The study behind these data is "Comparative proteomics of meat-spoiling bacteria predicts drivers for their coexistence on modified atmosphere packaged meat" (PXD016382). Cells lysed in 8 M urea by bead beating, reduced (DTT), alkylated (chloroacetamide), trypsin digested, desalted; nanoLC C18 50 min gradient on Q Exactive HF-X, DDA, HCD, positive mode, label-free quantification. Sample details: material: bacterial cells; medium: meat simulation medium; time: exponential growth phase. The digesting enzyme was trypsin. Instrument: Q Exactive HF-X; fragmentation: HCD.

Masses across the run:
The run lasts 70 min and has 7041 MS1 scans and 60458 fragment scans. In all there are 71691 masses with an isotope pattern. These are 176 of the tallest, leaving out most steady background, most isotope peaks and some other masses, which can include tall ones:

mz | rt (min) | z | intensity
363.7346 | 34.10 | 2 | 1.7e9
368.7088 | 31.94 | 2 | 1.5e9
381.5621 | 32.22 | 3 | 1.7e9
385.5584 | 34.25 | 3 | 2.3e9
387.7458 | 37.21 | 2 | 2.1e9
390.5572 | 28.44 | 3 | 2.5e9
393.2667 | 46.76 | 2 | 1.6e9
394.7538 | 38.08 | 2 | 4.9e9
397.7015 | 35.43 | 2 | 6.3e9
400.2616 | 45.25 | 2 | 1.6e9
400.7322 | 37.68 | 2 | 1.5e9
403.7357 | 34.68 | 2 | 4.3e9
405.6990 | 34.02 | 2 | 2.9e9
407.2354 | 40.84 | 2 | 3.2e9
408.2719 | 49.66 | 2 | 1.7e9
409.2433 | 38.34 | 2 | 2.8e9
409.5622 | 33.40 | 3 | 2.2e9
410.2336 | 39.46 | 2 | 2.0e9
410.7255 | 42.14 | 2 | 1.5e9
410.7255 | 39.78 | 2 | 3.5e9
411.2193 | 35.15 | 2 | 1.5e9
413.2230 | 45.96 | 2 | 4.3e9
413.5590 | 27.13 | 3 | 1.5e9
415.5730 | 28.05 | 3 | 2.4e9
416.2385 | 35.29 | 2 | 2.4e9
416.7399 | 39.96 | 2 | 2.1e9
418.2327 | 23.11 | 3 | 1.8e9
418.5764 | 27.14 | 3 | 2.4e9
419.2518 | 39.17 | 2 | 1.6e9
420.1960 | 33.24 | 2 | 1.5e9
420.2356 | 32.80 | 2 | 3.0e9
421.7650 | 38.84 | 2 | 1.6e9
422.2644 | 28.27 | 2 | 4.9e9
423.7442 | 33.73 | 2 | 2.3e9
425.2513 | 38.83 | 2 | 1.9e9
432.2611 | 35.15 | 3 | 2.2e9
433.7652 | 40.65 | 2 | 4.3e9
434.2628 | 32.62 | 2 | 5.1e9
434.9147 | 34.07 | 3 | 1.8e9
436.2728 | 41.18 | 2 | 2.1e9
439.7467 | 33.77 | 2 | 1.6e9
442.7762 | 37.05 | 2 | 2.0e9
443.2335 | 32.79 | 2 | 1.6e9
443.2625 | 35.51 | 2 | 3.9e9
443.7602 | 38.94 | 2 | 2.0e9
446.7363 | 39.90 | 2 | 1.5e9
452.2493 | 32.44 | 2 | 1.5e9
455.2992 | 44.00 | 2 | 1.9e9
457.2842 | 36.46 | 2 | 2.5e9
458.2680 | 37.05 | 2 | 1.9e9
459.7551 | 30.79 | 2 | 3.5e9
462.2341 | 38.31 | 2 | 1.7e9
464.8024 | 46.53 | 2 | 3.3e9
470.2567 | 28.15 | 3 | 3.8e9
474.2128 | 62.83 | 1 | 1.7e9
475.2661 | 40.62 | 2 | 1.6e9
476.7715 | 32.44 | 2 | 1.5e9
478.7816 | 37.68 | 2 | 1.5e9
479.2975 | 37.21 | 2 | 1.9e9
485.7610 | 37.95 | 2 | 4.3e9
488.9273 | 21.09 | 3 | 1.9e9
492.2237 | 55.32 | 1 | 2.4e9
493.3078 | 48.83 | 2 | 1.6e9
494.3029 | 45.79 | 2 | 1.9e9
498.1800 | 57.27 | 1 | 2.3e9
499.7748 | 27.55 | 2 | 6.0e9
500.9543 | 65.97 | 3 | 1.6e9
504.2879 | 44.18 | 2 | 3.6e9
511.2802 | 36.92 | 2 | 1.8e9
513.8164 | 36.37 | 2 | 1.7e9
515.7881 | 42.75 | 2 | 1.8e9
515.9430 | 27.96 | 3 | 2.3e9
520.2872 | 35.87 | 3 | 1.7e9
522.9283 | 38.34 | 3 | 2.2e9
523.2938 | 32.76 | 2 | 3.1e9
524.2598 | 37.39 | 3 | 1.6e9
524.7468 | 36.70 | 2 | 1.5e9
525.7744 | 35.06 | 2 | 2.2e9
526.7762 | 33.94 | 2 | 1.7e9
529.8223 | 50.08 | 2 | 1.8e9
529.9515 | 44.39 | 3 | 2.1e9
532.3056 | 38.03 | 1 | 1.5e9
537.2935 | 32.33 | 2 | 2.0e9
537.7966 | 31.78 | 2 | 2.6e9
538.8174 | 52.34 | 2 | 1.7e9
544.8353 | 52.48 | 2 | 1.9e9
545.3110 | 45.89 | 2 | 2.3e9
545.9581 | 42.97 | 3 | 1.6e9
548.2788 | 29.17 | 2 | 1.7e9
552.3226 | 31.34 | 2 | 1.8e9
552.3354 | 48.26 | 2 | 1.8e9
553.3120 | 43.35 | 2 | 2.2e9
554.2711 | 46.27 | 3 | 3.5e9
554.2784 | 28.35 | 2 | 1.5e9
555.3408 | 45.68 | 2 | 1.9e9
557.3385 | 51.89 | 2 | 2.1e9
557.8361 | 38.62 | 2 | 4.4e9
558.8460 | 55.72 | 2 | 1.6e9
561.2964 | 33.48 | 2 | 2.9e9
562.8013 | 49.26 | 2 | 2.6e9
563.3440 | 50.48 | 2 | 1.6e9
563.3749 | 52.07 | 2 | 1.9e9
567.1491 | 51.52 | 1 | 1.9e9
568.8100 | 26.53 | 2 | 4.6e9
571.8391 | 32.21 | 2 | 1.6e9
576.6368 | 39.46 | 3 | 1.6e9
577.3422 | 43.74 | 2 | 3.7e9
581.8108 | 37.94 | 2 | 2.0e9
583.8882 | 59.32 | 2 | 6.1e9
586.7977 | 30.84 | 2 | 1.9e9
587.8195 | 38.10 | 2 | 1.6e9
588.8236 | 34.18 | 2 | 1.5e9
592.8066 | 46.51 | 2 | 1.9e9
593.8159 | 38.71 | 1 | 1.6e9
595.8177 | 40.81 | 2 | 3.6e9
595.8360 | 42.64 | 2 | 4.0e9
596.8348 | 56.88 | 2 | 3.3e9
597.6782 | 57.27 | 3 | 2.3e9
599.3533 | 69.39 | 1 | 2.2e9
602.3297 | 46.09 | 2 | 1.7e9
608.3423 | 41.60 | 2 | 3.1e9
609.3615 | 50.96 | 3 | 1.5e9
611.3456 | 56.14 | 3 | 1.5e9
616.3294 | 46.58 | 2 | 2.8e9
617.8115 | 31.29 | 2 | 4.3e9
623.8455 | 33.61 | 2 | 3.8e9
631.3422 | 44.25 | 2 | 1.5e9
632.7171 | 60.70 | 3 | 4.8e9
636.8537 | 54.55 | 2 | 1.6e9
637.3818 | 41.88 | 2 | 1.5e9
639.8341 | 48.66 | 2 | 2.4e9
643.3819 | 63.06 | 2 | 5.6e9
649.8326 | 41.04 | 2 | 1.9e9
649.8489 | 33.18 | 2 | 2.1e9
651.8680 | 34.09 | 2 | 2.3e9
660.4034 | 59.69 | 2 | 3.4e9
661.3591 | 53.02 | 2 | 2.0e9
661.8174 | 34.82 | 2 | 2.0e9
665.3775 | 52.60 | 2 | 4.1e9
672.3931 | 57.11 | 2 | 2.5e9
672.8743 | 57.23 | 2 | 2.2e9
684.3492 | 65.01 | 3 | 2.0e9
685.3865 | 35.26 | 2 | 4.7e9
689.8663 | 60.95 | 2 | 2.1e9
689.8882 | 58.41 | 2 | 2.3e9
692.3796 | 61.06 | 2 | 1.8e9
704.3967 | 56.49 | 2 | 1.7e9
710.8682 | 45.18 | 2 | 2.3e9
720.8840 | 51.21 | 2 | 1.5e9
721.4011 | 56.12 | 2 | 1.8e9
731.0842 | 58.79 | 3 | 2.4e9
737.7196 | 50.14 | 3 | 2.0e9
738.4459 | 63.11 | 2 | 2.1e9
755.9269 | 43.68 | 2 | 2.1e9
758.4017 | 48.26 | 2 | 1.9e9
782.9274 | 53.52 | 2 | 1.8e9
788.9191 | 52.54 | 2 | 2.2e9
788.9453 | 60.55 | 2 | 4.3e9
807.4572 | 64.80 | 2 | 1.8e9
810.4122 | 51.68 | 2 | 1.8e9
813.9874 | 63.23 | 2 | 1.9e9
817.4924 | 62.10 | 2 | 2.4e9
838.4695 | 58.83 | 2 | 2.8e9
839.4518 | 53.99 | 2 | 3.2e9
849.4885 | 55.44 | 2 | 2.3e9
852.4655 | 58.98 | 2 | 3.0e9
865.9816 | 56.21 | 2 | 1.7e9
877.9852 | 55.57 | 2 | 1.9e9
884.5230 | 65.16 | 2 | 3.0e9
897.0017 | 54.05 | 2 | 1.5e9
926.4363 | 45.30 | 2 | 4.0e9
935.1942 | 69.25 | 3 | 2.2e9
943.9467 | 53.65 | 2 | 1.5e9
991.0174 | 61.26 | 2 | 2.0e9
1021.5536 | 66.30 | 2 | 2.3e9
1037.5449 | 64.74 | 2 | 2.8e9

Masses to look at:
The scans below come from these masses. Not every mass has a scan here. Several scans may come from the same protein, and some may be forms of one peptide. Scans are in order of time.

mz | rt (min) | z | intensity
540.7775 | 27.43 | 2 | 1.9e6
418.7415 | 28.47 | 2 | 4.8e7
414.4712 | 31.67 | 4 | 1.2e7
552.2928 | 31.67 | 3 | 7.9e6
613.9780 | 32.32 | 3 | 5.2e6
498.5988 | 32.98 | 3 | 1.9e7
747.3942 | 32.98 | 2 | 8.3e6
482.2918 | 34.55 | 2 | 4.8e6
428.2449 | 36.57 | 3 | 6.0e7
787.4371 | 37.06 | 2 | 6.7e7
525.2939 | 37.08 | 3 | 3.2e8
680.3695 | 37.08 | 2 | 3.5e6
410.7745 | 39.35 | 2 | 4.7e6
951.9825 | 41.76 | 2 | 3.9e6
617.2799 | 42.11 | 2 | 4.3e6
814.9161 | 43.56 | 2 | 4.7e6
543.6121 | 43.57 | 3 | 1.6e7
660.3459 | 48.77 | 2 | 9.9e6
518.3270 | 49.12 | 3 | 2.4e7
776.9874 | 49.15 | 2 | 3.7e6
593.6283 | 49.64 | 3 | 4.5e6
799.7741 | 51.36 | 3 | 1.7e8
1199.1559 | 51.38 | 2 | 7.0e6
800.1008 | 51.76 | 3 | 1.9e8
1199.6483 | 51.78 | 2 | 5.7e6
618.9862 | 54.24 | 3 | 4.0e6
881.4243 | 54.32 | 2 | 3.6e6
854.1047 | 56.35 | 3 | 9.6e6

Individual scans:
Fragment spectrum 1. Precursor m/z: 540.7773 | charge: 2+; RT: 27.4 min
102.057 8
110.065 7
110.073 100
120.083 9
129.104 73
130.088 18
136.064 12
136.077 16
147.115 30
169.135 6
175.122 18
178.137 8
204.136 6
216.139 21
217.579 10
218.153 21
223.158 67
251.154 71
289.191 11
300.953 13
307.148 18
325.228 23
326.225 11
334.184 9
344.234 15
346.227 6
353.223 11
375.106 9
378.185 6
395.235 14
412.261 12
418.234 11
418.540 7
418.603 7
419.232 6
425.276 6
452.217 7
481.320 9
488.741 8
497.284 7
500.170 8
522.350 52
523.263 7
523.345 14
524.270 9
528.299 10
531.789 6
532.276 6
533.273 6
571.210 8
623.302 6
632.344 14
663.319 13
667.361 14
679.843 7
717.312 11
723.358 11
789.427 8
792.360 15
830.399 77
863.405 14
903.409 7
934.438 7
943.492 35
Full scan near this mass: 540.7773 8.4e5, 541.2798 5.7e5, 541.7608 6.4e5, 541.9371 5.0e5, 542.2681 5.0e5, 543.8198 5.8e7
First choice: HLID[-18.0106]SDEAAK
Confidence in the match: 40%
Lower-ranked matches: HLIDSD[-18.0106]EAAK (prob. 25%); HLIDS[-18.0106]DEAAK (prob. 20%)
Positional isomers that this scan does not fully resolve.
Protein: Aminopeptidase (CNY62_08700, A0A1D2LEI0)
Assigned peaks, taking the likeliest candidate:
- 147.115: y1
- 218.153: y2
- 289.191: y3
- 418.234: y4
- 717.312: y7
- 830.399: y8
- 943.492: y9
- 251.154: b2
- 663.319: b6
- 792.360: b7
- 863.405: b8
- 934.438: b9
- 129.104: y1-H2O
- 130.088: y1-NH3
- 346.227: b3-H2O
- 223.158: a2
- 102.057: E immonium
- 110.073: H immonium

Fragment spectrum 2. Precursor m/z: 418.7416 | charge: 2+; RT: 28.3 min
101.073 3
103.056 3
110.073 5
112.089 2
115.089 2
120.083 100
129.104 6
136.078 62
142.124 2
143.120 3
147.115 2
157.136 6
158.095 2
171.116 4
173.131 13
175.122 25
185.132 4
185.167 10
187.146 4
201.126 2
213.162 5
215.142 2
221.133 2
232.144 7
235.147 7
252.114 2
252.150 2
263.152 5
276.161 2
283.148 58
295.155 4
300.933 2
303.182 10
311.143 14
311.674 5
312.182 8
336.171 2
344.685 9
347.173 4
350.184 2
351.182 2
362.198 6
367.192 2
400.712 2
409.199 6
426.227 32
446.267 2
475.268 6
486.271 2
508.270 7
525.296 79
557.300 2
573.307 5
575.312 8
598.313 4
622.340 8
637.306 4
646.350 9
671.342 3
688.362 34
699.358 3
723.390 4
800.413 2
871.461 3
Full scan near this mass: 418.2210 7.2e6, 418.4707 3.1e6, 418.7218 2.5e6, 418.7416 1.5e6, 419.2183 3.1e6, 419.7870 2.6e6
First choice: LTFKDGR
Confidence in the match: 99%
Protein: Aminopeptidase (CNY62_08700, A0A1D2LEI0)
Assigned peaks:
- 175.122: y1
- 232.144: y2
- 347.173: y3
- 475.268: y4
- 622.340: y5
- 311.674: y5 2+
- 723.390: y6
- 362.198: y6 2+
- 215.142: b2
- 158.095: y1-NH3
- 187.146: a2
- 112.089: R-NH3 immonium
- 120.083: F immonium

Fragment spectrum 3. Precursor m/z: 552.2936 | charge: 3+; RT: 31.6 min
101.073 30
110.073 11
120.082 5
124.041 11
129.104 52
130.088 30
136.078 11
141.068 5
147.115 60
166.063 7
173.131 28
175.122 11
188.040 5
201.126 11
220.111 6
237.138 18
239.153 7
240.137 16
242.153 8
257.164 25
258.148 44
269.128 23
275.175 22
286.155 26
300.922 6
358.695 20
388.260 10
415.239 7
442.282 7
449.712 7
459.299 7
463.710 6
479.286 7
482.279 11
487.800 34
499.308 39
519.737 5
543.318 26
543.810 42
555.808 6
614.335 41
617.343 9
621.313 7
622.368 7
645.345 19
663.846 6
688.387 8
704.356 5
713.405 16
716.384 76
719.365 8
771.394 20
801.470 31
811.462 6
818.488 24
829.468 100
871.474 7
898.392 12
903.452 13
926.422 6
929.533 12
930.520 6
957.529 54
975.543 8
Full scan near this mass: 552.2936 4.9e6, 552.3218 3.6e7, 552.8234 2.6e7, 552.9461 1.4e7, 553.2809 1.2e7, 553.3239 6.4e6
First choice: LSQTDHEKVEEALR
Confidence in the match: 90%
Protein: Zn(II) transporter (ATP-binding protein) (znuC, A0A2X0PVK5)
Assigned peaks:
- 175.122: y1
- 555.808: y9 2+
- 663.846: y11 2+
- 771.394: y13 2+
- 201.126: b2
- 719.365: y12-NH3 2+
- 173.131: a2
- 101.073: Q immonium
- 110.073: H immonium
Probable co-eluting peptide: ERPVYALQK/2 at m/z 552.32, with y1 147.115, y2 275.175, b2 286.155, y3 388.260, y4 459.299, b4 482.279, y5 622.368, b5 645.345, b6 716.384, y7 818.488, b7 829.468, b8 957.529

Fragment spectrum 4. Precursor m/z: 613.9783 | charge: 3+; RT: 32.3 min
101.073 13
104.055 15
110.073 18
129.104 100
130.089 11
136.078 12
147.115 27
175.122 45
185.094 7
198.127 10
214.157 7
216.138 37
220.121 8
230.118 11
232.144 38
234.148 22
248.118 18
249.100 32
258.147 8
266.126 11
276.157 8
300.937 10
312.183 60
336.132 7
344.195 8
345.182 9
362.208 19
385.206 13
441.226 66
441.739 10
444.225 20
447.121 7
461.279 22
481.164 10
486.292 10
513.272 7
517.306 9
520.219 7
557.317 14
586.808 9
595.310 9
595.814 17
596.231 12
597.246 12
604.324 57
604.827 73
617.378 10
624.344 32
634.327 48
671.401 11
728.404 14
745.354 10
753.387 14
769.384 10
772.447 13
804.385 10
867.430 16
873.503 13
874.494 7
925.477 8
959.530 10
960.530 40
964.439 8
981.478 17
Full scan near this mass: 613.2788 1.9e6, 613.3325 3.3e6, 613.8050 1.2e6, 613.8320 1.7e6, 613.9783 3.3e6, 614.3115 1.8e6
First choice: SKPSVTQMNNEYVQSK
Confidence in the match: 99%
Protein: Putative septum formation initiator DivIC (BTBSAS_60011, A0A1D2M0B4)
Assigned peaks:
- 147.115: y1
- 234.148: y2
- 362.208: y3
- 461.279: y4
- 624.344: y5
- 753.387: y6
- 867.430: y7
- 981.478: y8
- 216.138: b2
- 728.404: b7
- 129.104: y1-H2O
- 130.089: y1-NH3
- 344.195: y3-H2O
- 345.182: y3-NH3
- 804.385: y14-NH3 2+
- 198.127: b2-H2O
- 513.272: int(PSVTQ)
- 101.073: Q immonium
- 104.055: M immonium
- 136.078: Y immonium

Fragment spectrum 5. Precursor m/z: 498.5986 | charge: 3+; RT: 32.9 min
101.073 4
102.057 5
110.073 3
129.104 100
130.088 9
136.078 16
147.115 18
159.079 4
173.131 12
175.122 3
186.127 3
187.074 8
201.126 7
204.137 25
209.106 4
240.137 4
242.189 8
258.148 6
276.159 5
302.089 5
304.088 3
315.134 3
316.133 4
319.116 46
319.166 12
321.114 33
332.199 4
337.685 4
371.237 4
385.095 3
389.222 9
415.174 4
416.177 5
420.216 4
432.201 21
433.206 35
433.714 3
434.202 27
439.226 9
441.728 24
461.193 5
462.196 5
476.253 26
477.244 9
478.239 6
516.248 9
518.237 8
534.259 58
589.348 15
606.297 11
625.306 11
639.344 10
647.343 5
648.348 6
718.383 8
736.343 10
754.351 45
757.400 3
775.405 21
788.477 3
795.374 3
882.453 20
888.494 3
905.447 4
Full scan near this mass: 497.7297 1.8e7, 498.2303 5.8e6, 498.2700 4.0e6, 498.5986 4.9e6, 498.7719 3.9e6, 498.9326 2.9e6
First choice: YKDAQIGELSGGQK
Confidence in the match: 99%
Protein: Zn(II) transporter (ATP-binding protein) (znuC, A0A2X0PVK5)
Assigned peaks:
- 147.115: y1
- 332.199: y3
- 389.222: y4
- 476.253: y5
- 718.383: y7
- 775.405: y8
- 888.494: y9
- 478.239: b4
- 606.297: b5
- 905.447: b8
- 129.104: y1-H2O
- 130.088: y1-NH3
- 258.148: y2-NH3
- 757.400: y8-H2O
- 101.073: Q immonium
- 102.057: E immonium
- 136.078: Y immonium

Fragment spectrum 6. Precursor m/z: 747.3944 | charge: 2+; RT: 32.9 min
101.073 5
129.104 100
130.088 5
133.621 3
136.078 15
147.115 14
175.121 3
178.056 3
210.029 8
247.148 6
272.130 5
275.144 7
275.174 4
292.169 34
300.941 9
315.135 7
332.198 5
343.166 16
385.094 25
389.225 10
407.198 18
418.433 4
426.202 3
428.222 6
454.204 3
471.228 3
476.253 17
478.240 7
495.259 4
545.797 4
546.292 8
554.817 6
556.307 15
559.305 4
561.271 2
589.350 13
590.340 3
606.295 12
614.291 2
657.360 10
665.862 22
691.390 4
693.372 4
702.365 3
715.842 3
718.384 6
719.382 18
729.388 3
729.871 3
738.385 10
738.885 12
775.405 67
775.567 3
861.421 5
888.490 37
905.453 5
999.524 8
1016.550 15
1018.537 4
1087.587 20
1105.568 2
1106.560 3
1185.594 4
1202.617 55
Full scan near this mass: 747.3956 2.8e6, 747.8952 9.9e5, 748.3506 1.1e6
The same neutral mass as scan 5, in a different charge state and at about the same time. Recurring here: scan 5's b5, b8, y1, y3, y5, y7, y8 and y9.
First choice: YKDAQIGELSGGQK
Confidence in the match: 99%
Protein: Zn(II) transporter (ATP-binding protein) (znuC, A0A2X0PVK5)
Assigned peaks:
- 147.115: y1
- 275.174: y2
- 332.198: y3
- 476.253: y5
- 718.384: y7
- 775.405: y8
- 888.490: y9
- 1016.550: y10
- 1087.587: y11
- 1202.617: y12
- 665.862: y13 2+
- 292.169: b2
- 407.198: b3
- 478.240: b4
- 606.295: b5
- 719.382: b6
- 905.453: b8
- 1018.537: b9
- 1105.568: b10
- 129.104: y1-H2O
- 130.088: y1-NH3
- 999.524: y10-NH3
- 1185.594: y12-NH3
- 275.144: b2-NH3
- 691.390: a6
- 738.385: parent-H2O 2+
- 738.885: parent-NH3 2+
- 315.135: int(DAQ)
- 428.222: int(DAQI)
- 101.073: Q immonium
- 136.078: Y immonium

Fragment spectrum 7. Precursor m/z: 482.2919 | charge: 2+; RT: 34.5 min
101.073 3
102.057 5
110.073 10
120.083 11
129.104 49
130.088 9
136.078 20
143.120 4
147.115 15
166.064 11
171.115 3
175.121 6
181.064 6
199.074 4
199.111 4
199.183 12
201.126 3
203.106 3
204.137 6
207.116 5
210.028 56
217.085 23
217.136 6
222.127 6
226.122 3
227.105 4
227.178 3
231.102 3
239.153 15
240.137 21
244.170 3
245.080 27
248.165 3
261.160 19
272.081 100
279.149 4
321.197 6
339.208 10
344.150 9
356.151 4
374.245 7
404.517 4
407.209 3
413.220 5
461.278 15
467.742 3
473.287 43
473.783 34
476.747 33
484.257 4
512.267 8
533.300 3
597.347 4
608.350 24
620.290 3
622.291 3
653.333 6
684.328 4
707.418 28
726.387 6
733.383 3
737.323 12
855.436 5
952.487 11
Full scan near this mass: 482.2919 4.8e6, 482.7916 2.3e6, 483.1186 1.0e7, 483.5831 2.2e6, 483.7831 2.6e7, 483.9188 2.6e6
First choice: QKVFSLGGK
Confidence in the match: 99%
Protein: LURP-one-related family protein (BTBSAS_50106, A0A2X0QYX1)
Assigned peaks:
- 147.115: y1
- 204.137: y2
- 261.160: y3
- 374.245: y4
- 461.278: y5
- 608.350: y6
- 707.418: y7
- 129.104: y1-H2O
- 130.088: y1-NH3
- 239.153: b2-H2O
- 240.137: b2-NH3
- 339.208: b3-NH3
- 101.073: a1
- 473.287: parent-H2O 2+
- 473.783: parent-NH3 2+
- 120.083: F immonium

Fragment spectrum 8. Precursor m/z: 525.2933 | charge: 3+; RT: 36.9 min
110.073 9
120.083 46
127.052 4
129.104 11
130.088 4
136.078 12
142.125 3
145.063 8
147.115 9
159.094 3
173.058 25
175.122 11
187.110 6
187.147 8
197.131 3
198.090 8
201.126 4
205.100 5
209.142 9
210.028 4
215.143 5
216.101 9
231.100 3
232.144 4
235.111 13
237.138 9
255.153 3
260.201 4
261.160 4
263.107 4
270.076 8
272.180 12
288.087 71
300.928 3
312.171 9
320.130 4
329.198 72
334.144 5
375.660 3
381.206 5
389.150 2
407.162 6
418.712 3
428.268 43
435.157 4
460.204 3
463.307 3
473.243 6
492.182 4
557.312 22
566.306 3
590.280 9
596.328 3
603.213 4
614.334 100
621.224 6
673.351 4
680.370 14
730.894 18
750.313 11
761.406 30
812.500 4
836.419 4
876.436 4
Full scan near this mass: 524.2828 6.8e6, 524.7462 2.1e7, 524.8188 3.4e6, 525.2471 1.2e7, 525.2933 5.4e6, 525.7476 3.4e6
First choice: ITEVTAERGEEVLK
Confidence in the match: 90%
Protein: Aminopeptidase (CNY62_08700, A0A1D2LEI0)
Assigned peaks:
- 147.115: y1
- 260.201: y2
- 680.370: y12 2+
- 730.894: y13 2+
- 215.143: b2
- 129.104: y1-H2O
- 130.088: y1-NH3
- 557.312: y10-H2O 2+
- 197.131: b2-H2O
- 187.147: a2
Probable co-eluting peptide: DGDFGEVPGR/2 at m/z 524.75, with b2 173.058, y1 175.122, y2 232.144, b3 288.087, y3 329.198, y4 428.268, b4 435.157, b5 492.182, y6 614.334, b6 621.224, y7 761.406, y8 876.436

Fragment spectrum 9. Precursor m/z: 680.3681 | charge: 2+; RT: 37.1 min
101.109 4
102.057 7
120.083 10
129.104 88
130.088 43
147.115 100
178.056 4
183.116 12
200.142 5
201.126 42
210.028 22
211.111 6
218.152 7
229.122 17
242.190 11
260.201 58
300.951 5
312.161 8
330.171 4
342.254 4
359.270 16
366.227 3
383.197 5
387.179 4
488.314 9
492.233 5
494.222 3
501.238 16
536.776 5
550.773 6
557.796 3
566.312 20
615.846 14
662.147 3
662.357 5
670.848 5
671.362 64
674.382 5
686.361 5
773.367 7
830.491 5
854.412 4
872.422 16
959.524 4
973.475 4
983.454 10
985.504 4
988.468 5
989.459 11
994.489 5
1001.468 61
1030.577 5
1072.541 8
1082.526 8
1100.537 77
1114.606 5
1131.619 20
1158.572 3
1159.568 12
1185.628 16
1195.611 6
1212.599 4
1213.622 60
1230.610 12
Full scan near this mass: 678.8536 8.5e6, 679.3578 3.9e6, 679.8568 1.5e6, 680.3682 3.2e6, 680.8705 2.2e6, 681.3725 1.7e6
First choice: EVTAERGEEVLK
Confidence in the match: 99%
Protein: Aminopeptidase (CNY62_08700, A0A1D2LEI0)
Assigned peaks:
- 147.115: y1
- 260.201: y2
- 359.270: y3
- 488.314: y4
- 674.382: y6
- 830.491: y7
- 959.524: y8
- 1030.577: y9
- 1131.619: y10
- 566.312: y10 2+
- 615.846: y11 2+
- 229.122: b2
- 330.171: b3
- 686.361: b6
- 872.422: b8
- 1001.468: b9
- 501.238: b9 2+
- 1100.537: b10
- 550.773: b10 2+
- 1213.622: b11
- 129.104: y1-H2O
- 130.088: y1-NH3
- 242.190: y2-H2O
- 557.796: y10-NH3 2+
- 211.111: b2-H2O
- 312.161: b3-H2O
- 383.197: b4-H2O
- 854.412: b8-H2O
- 983.454: b9-H2O
- 492.233: b9-H2O 2+
- 1082.526: b10-H2O
- 1195.611: b11-H2O
- 102.057: a1
- 201.126: a2
- 973.475: a9
- 1072.541: a10
- 1185.628: a11
- 671.362: parent-H2O 2+
- 101.109: K immonium

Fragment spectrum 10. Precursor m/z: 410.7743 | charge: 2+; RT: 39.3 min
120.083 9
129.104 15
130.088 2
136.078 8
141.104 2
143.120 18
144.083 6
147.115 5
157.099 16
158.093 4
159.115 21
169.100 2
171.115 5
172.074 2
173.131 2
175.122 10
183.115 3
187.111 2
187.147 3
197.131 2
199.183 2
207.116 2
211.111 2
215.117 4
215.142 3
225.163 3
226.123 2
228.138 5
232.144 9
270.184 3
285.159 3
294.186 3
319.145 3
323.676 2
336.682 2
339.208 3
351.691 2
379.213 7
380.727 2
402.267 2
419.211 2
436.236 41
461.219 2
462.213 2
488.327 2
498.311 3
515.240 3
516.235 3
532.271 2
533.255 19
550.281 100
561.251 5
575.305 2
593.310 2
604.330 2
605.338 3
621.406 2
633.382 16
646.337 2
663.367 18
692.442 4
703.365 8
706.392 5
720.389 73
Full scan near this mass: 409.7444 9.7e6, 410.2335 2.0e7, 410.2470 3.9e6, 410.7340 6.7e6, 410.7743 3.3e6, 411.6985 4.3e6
First choice: KALTLFK
Confidence in the match: 90%
Protein: LURP-one-related family protein (BTBSAS_50106, A0A2X0QYX1)
Assigned peaks:
- 147.115: y1
- 294.186: y2
- 621.406: y5
- 692.442: y6
- 130.088: y1-NH3
- 183.115: b2-NH3
- 120.083: F immonium

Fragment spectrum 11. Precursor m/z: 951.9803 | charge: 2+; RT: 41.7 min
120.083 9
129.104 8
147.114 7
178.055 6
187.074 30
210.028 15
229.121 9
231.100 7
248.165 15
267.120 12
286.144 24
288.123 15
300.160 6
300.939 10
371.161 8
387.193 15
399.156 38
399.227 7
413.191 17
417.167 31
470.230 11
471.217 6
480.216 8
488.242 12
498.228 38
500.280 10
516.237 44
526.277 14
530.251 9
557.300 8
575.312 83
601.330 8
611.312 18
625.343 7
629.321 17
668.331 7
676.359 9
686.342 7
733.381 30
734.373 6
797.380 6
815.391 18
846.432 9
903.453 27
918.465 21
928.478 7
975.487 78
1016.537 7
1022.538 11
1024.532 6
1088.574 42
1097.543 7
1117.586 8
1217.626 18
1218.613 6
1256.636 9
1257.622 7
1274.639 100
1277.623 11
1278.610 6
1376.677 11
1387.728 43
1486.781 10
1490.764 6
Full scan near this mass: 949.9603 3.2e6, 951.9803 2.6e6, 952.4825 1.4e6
First choice: ETGEVIGEIGGQGTPTETK
Confidence in the match: 99%
Protein: Putative acetyltransferase (BTBSAS_180025, A0A2X0QHI6)
Assigned peaks:
- 147.114: y1
- 248.165: y2
- 575.312: y5
- 676.359: y6
- 733.381: y7
- 918.465: y9
- 975.487: y10
- 488.242: y10 2+
- 1088.574: y11
- 1217.626: y12
- 1274.639: y13
- 1387.728: y14
- 1486.781: y15
- 231.100: b2
- 288.123: b3
- 417.167: b4
- 516.237: b5
- 629.321: b6
- 686.342: b7
- 815.391: b8
- 928.478: b9
- 129.104: y1-H2O
- 557.300: y5-H2O
- 1256.636: y13-H2O
- 1257.622: y13-NH3
- 399.156: b4-H2O
- 498.228: b5-H2O
- 611.312: b6-H2O
- 668.331: b7-H2O
- 797.380: b8-H2O
- 601.330: a6
- 187.074: int(GE)
- 229.121: int(EV)
- 286.144: int(GEV)
- 300.160: int(IGE)
- 387.193: int(TGEV)
- 399.227: int(GEVI)

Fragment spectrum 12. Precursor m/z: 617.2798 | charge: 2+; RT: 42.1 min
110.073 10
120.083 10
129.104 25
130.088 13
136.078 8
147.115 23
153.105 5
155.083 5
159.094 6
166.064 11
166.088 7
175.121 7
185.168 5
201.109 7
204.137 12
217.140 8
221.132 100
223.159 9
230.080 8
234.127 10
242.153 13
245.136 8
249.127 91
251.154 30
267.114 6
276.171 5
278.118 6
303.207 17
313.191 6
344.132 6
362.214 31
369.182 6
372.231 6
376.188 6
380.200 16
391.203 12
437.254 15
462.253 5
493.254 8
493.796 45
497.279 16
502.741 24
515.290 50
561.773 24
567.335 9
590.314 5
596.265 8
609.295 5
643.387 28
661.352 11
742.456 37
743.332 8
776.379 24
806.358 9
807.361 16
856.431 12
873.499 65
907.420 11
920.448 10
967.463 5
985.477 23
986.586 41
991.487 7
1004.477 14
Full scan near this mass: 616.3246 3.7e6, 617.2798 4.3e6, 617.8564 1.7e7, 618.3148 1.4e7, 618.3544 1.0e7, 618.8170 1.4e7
First choice: DNPMDAQWTR
Confidence in the match: 90%
Protein: Putative acetyltransferase (BTBSAS_180025, A0A2X0QHI6)
Assigned peaks:
- 175.121: y1
- 276.171: y2
- 462.253: y3
- 590.314: y4
- 661.352: y5
- 776.379: y6
- 907.420: y7
- 1004.477: y8
- 502.741: y8 2+
- 230.080: b2
- 159.094: W immonium
Probable co-eluting peptide: TFIMVKPDGVK/2 at m/z 617.86, with y1 147.115, b2 249.127, y3 303.207, b3 362.214, b4 493.254, y5 515.290, y6 643.387, y7 742.456, y8 873.499, y9 986.586

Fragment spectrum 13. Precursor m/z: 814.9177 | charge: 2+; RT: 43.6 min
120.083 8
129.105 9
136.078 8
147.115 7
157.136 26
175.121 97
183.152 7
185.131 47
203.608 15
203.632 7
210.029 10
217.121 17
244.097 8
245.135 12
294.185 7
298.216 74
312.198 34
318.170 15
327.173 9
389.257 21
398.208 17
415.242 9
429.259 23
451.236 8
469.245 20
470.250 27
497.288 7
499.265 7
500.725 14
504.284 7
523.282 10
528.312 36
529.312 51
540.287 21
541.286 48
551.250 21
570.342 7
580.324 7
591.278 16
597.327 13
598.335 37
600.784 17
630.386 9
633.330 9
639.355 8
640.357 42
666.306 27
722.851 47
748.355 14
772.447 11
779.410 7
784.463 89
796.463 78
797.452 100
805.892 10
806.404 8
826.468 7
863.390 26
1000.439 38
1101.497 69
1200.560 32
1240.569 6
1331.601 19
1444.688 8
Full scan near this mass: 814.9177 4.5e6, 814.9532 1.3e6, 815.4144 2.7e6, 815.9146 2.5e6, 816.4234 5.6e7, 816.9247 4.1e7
First choice: AILMVTHDDEDLTR
Confidence in the match: 90%
Protein: Zn(II) transporter (ATP-binding protein) (znuC, A0A2X0PVK5)
Assigned peaks:
- 175.121: y1
- 389.257: y3
- 504.284: y4
- 633.330: y5
- 748.355: y6
- 863.390: y7
- 1000.439: y8
- 500.725: y8 2+
- 1101.497: y9
- 551.250: y9 2+
- 1200.560: y10
- 600.784: y10 2+
- 1331.601: y11
- 666.306: y11 2+
- 1444.688: y12
- 722.851: y12 2+
- 185.131: b2
- 298.216: b3
- 429.259: b4
- 1240.569: b11
- 157.136: a2
- 806.404: parent-NH3 2+
- 245.135: int(LM)

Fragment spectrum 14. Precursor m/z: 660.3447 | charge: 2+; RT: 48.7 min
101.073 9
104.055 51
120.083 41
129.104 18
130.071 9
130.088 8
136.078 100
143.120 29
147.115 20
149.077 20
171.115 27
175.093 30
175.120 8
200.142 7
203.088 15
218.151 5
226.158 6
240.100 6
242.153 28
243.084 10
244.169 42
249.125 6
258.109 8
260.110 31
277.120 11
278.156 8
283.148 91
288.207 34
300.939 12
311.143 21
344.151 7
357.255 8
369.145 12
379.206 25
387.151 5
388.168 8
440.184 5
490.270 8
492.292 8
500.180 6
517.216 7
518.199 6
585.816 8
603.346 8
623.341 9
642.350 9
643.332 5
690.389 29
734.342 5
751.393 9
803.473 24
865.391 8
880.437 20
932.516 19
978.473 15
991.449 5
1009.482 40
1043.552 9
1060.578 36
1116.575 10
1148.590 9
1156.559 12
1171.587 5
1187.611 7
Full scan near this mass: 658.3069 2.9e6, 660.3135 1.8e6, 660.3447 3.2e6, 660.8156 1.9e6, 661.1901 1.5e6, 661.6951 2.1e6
First choice: MQQELSLSDLR
Confidence in the match: 99%
Protein: Diadenylate cyclase (cdaA, A0A2X0R0G6)
Assigned peaks:
- 175.120: y1
- 288.207: y2
- 490.270: y4
- 690.389: y6
- 803.473: y7
- 932.516: y8
- 1060.578: y9
- 260.110: b2
- 388.168: b3
- 517.216: b4
- 1043.552: y9-NH3
- 585.816: y10-H2O 2+
- 243.084: b2-NH3
- 101.073: Q immonium
- 104.055: M immonium

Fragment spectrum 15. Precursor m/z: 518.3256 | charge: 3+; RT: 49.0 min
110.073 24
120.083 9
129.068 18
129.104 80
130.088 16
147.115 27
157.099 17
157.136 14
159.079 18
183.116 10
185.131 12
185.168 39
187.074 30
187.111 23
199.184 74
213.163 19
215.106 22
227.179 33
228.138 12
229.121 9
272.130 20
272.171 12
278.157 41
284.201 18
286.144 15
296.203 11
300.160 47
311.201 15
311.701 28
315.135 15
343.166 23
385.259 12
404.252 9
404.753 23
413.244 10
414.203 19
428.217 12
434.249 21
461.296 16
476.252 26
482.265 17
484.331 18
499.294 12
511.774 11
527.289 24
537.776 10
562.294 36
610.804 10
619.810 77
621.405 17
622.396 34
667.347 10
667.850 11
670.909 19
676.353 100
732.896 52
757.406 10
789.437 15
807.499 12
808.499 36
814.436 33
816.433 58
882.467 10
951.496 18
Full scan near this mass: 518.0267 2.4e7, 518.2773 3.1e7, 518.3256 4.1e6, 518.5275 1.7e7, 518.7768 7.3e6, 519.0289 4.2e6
First choice: IVLGLLKPASGEVTR
Confidence in the match: 60%
Lower-ranked matches: none of these (prob. 40%)
Protein: Zn(II) transporter (ATP-binding protein) (znuC, A0A2X0PVK5), if the peptide is right
Assigned peaks:
- 816.433: y8
- 670.909: y13 2+
- 213.163: b2
- 185.168: a2

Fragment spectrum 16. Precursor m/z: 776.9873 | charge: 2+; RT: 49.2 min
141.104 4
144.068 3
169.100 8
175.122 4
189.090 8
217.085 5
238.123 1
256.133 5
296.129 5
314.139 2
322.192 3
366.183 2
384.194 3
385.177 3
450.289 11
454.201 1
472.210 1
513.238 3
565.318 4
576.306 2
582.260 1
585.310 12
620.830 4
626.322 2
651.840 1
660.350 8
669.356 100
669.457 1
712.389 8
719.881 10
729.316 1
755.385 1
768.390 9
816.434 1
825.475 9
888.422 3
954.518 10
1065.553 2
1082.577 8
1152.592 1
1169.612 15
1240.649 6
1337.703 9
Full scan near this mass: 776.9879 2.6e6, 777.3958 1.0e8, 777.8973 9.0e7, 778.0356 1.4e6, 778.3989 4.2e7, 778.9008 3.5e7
First choice: IVLGLLKPASGEVTR
Confidence in the match: 60%
Lower-ranked matches: none of these (prob. 40%)
Protein: Zn(II) transporter (ATP-binding protein) (znuC, A0A2X0PVK5), if the peptide is right
Assigned peaks:
- 175.122: y1
- 816.434: y8

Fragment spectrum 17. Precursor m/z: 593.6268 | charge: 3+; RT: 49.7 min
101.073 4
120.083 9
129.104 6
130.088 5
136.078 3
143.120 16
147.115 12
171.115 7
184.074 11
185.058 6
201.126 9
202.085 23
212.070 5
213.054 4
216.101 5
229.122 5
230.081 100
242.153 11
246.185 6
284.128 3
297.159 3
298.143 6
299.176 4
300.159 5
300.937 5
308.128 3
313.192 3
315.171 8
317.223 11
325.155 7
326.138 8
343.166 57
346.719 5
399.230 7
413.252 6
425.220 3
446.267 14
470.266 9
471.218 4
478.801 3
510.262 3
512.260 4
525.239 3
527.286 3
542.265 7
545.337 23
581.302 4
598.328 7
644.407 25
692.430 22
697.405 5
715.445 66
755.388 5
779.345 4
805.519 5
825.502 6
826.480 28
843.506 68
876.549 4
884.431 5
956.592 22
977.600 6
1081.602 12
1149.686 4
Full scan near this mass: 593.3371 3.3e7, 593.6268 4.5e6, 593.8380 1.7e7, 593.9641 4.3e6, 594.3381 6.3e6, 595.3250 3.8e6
First choice: QNDKYFVEGSVFSMK
Confidence in the match: 90%
Protein: LURP-one-related family protein (BTBSAS_50106, A0A2X0QYX1)
Assigned peaks:
- 147.115: y1
- 512.260: y4
- 755.388: y7
- 884.431: y8
- 325.155: b5 2+
- 129.104: y1-H2O
- 130.088: y1-NH3
- 779.345: b6-NH3
- 101.073: a1
- 120.083: F immonium
- 136.078: Y immonium
Probable co-eluting peptide: NDIQAVVEAVK/2 at m/z 593.34, with b2 230.081, y2 246.185, y3 317.223, b3 343.166, y4 446.267, b5 542.265, y5 545.337, y6 644.407, y7 715.445, y8 843.506, y9 956.592

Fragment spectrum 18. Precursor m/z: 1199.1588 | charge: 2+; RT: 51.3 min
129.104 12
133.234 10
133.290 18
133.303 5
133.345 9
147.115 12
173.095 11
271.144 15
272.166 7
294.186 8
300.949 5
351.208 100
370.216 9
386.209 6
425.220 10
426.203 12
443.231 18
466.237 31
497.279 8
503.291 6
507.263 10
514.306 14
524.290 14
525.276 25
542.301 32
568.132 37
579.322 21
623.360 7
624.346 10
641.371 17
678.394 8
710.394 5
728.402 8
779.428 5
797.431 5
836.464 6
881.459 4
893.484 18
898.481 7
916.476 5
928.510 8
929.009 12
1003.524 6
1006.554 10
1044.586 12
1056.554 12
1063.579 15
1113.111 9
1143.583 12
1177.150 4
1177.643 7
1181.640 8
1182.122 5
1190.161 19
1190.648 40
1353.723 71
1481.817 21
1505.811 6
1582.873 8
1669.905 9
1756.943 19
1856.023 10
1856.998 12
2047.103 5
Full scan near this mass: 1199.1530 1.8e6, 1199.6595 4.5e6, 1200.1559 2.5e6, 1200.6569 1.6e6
First choice: TAVNGVVSSTKPLSYGGTVIDGFK
Confidence in the match: 99%
Protein: Aminopeptidase (CNY62_08700, A0A1D2LEI0)
Assigned peaks:
- 147.115: y1
- 294.186: y2
- 351.208: y3
- 466.237: y4
- 579.322: y5
- 678.394: y6
- 836.464: y8
- 893.484: y9
- 1056.554: y10
- 1143.583: y11
- 1353.723: y13
- 1481.817: y14
- 1582.873: y15
- 1669.905: y16
- 1756.943: y17
- 1856.023: y18
- 928.510: y18 2+
- 1006.554: y20 2+
- 1063.579: y21 2+
- 1113.111: y22 2+
- 173.095: b2
- 272.166: b3
- 386.209: b4
- 443.231: b5
- 542.301: b6
- 641.371: b7
- 728.402: b8
- 1044.586: b11
- 2047.103: b21
- 129.104: y1-H2O
- 425.220: b5-H2O
- 426.203: b5-NH3
- 524.290: b6-H2O
- 525.276: b6-NH3
- 623.360: b7-H2O
- 624.346: b7-NH3
- 710.394: b8-H2O
- 797.431: b9-H2O
- 898.481: b10-H2O
- 514.306: a6
- 1190.648: parent-NH3 2+
- 271.144: int(VNG)
- 370.216: int(VNGV)
- 929.009: y18 2+ isotope

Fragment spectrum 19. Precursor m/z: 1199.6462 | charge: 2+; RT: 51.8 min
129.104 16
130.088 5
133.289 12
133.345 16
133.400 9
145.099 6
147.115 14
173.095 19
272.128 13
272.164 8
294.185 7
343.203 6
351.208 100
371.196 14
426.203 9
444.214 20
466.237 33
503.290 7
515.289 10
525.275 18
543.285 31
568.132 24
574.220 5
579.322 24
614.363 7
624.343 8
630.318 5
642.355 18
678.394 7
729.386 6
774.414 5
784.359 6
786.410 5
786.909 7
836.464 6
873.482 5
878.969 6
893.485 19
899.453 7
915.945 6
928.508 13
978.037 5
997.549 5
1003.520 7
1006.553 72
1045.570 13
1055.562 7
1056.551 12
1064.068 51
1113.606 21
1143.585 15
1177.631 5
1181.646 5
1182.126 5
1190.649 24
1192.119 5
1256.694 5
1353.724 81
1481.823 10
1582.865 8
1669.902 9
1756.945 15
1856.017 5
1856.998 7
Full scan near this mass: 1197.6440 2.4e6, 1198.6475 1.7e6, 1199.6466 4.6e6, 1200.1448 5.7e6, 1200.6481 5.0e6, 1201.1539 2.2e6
Relative to scan 18, this peptide measures about 0.97 Da heavier. Recurring here: scan 18's y13, y14, y15, y16, y17, y18, y18 2+ and y20 2+. Moved by the same mass: scan 18's b5 to 444.214, b6 to 543.285, b7 to 642.355, b8 to 729.386, b11 to 1045.570.
First choice: TAVN[+0.9840]GVVSSTKPLSYGGTVIDGFK
Confidence in the match: 99%
Protein: Aminopeptidase (CNY62_08700, A0A1D2LEI0)
Assigned peaks:
- 147.115: y1
- 294.185: y2
- 351.208: y3
- 466.237: y4
- 579.322: y5
- 678.394: y6
- 836.464: y8
- 893.485: y9
- 1056.551: y10
- 1143.585: y11
- 1353.724: y13
- 1481.823: y14
- 1582.865: y15
- 1669.902: y16
- 1756.945: y17
- 878.969: y17 2+
- 1856.017: y18
- 928.508: y18 2+
- 978.037: y19 2+
- 1006.553: y20 2+
- 1064.068: y21 2+
- 1113.606: y22 2+
- 173.095: b2
- 272.164: b3
- 444.214: b5
- 543.285: b6
- 642.355: b7
- 729.386: b8
- 1045.570: b11
- 129.104: y1-H2O
- 130.088: y1-NH3
- 997.549: y20-H2O 2+
- 1055.562: y21-NH3 2+
- 426.203: b5-H2O
- 525.275: b6-H2O
- 624.343: b7-H2O
- 899.453: b10-H2O
- 145.099: a2
- 515.289: a6
- 614.363: a7
- 1190.649: parent-H2O 2+
- 272.128: int(VN[+0.9840]G)
- 343.203: int(GVVS)
- 371.196: int(VN[+0.9840]GV)

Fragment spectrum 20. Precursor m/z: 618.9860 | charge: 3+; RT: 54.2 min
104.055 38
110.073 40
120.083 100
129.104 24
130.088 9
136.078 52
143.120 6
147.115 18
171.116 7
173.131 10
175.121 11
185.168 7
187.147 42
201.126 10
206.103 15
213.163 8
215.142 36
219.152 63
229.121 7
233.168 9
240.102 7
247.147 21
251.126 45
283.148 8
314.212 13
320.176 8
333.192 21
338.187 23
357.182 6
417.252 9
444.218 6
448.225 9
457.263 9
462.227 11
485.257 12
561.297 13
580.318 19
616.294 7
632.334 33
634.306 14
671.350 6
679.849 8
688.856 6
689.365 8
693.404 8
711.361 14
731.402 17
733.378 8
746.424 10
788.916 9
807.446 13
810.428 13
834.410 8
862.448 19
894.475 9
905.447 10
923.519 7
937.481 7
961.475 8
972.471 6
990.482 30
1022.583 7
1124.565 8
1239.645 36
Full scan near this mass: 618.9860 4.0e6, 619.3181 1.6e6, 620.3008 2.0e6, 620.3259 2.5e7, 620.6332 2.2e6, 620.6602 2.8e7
First choice: MFSLHPTFYVAVEGEK
Confidence in the match: 99%
Protein: LURP-one-related family protein (BTBSAS_50106, A0A2X0QYX1)
Assigned peaks:
- 147.115: y1
- 462.227: y4
- 561.297: y5
- 632.334: y6
- 731.402: y7
- 894.475: y8
- 1239.645: y11
- 688.856: y12 2+
- 788.916: y14 2+
- 862.448: y15 2+
- 357.182: b6 2+
- 961.475: b8
- 129.104: y1-H2O
- 130.088: y1-NH3
- 444.218: y4-H2O
- 679.849: y12-H2O 2+
- 251.126: a2
- 143.120: int(VA-CO)
- 171.116: int(VA)
- 173.131: int(SL-CO)
- 201.126: int(SL)
- 229.121: int(VE)
- 320.176: int(SLH-H2O)
- 338.187: int(SLH)
- 485.257: int(FSLH)
- 104.055: M immonium
- 110.073: H immonium
- 120.083: F immonium
- 136.078: Y immonium
Probable co-eluting peptide: FVEQVWDWK/2 at m/z 618.81, with b2 247.147, y3 448.225, y4 634.306, y5 733.378, y7 990.482

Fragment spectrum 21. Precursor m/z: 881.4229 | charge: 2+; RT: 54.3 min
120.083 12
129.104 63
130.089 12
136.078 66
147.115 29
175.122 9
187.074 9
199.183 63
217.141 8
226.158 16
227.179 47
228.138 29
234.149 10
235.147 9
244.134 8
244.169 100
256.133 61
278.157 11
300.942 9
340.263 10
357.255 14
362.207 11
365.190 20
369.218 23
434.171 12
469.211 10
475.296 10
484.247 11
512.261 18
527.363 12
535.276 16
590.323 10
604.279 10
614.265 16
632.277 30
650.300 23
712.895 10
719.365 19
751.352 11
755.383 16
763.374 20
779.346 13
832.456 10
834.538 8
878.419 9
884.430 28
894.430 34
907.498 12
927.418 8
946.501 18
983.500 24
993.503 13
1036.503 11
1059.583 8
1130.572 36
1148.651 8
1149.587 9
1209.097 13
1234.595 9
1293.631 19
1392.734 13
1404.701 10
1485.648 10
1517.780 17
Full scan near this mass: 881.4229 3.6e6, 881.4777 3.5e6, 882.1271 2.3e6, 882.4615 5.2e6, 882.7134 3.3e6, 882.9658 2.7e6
Relative to scan 17, this peptide measures about 17.03 Da lighter. The peaks in common include that scan's y1, y4, y7 and y8.
First choice: [-17.0265]-QNDKYFVEGSVFSMK
Confidence in the match: 99%
Protein: LURP-one-related family protein (BTBSAS_50106, A0A2X0QYX1)
Assigned peaks:
- 147.115: y1
- 278.157: y2
- 365.190: y3
- 512.261: y4
- 755.383: y7
- 884.430: y8
- 983.500: y9
- 1130.572: y10
- 1293.631: y11
- 469.211: b4
- 632.277: b5
- 779.346: b6
- 878.419: b7
- 129.104: y1-H2O
- 130.089: y1-NH3
- 1404.701: y12-NH3
- 614.265: b5-H2O
- 604.279: a5
- 751.352: a6
- 244.134: int(GSV)
- 120.083: F immonium
- 136.078: Y immonium
Probable co-eluting peptide: IILATTEHTLDSC[+57.0215]ELNLEDIQSK/3 at m/z 881.79, with b2 227.179, y2 234.149, b3 340.263, y3 362.207, y4 475.296, y5 590.323, y6 719.365, y7 832.456, y8 946.501, y9 1059.583

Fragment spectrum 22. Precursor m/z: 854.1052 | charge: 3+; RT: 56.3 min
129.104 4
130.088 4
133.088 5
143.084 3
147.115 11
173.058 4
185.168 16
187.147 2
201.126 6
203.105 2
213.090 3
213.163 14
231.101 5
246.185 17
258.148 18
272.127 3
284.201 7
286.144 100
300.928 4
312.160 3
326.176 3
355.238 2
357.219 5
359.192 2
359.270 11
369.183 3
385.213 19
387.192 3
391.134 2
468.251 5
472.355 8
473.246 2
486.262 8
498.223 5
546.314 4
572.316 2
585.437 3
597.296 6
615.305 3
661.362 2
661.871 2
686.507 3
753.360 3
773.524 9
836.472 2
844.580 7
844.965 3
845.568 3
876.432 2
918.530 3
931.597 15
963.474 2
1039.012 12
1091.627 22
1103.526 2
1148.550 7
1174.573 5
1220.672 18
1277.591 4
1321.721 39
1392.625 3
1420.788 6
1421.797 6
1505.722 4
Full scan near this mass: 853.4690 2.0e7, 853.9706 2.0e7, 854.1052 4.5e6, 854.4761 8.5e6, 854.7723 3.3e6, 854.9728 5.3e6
First choice: VLAAEPDLFVLDEPTTGMDKENR
Confidence in the match: 90%
Protein: Zn(II) transporter (ATP-binding protein) (znuC, A0A2X0PVK5)
Assigned peaks:
- 1148.550: y10
- 1277.591: y11
- 1392.625: y12
- 1505.722: y13
- 753.360: y13 2+
- 876.432: y15 2+
- 1039.012: y18 2+
- 1103.526: y19 2+
- 1174.573: y21 2+
- 213.163: b2
- 284.201: b3
- 355.238: b4
- 185.168: a2
Probable co-eluting peptide: DGLVTEC[+57.0215]SASTLLIVK/2 at m/z 853.47, with y1 147.115, b2 173.058, y2 246.185, b3 286.144, y3 359.270, b4 385.213, y4 472.355, b5 486.262, y5 585.437, b6 615.305, y7 773.524, y9 931.597, y10 1091.627, y11 1220.672, y12 1321.721, y13 1420.788

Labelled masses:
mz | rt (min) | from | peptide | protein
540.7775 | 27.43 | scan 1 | HLID[-18.0106]SDEAAK (site uncertain) | Aminopeptidase (A0A1D2LEI0)
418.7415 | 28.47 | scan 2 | LTFKDGR | Aminopeptidase (A0A1D2LEI0)
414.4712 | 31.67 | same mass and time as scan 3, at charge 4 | LSQTDHEKVEEALR | znuC
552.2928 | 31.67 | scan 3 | LSQTDHEKVEEALR | znuC
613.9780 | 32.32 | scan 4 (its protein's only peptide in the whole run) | SKPSVTQMNNEYVQSK | Putative septum formation initiator DivIC (A0A1D2M0B4) (rests on one peptide)
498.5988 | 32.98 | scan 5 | YKDAQIGELSGGQK | znuC
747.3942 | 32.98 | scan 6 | YKDAQIGELSGGQK | znuC
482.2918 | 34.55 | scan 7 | QKVFSLGGK | LURP-one-related family protein (A0A2X0QYX1)
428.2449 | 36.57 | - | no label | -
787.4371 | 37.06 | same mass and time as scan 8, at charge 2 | ITEVTAERGEEVLK | Aminopeptidase (A0A1D2LEI0)
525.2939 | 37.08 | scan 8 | ITEVTAERGEEVLK | Aminopeptidase (A0A1D2LEI0)
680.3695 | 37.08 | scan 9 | EVTAERGEEVLK | Aminopeptidase (A0A1D2LEI0)
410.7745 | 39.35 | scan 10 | KALTLFK | LURP-one-related family protein (A0A2X0QYX1)
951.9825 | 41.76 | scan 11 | ETGEVIGEIGGQGTPTETK | Putative acetyltransferase (A0A2X0QHI6)
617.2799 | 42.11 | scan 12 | DNPMDAQWTR | Putative acetyltransferase (A0A2X0QHI6)
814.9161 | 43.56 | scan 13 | AILMVTHDDEDLTR | znuC
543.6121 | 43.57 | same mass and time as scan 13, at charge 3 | AILMVTHDDEDLTR | znuC
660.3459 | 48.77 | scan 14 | MQQELSLSDLR | cdaA
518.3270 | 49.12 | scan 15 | IVLGLLKPASGEVTR (uncertain) | znuC, if the peptide is right
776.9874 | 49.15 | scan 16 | IVLGLLKPASGEVTR (uncertain) | znuC, if the peptide is right
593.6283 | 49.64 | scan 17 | QNDKYFVEGSVFSMK | LURP-one-related family protein (A0A2X0QYX1)
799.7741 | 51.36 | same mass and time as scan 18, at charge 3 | TAVNGVVSSTKPLSYGGTVIDGFK | Aminopeptidase (A0A1D2LEI0)
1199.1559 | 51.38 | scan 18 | TAVNGVVSSTKPLSYGGTVIDGFK | Aminopeptidase (A0A1D2LEI0)
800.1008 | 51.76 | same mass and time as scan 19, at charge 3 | TAVN[+0.9840]GVVSSTKPLSYGGTVIDGFK | Aminopeptidase (A0A1D2LEI0)
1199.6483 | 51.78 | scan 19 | TAVN[+0.9840]GVVSSTKPLSYGGTVIDGFK | Aminopeptidase (A0A1D2LEI0)
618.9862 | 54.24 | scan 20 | MFSLHPTFYVAVEGEK | LURP-one-related family protein (A0A2X0QYX1)
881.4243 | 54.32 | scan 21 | [-17.0265]-QNDKYFVEGSVFSMK | LURP-one-related family protein (A0A2X0QYX1)
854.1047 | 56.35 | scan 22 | VLAAEPDLFVLDEPTTGMDKENR | znuC

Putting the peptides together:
- Scans 1, 2, 8, 9, 18 and 19: 5 peptides of Aminopeptidase (CNY62_08700, A0A1D2LEI0). These scans cover residues 258-312 of its 410 residues.
- Scans 3, 5, 6, 13 and 22: 4 peptides of Zn(II) transporter (ATP-binding protein) (znuC, A0A2X0PVK5). These scans cover residues 111-124, 131-144, 152-174 and 191-204 of its 236 residues. Scans 15 and 16 may belong here too.
- Scans 7, 10, 17, 20 and 21: 4 peptides of LURP-one-related family protein (BTBSAS_50106, A0A2X0QYX1). These scans cover residues 15-23, 31-45, 65-80 and 86-92 of its 172 residues.
- Scans 11 and 12: 2 peptides of Putative acetyltransferase (BTBSAS_180025, A0A2X0QHI6). These scans cover residues 65-74 and 80-98 of its 176 residues.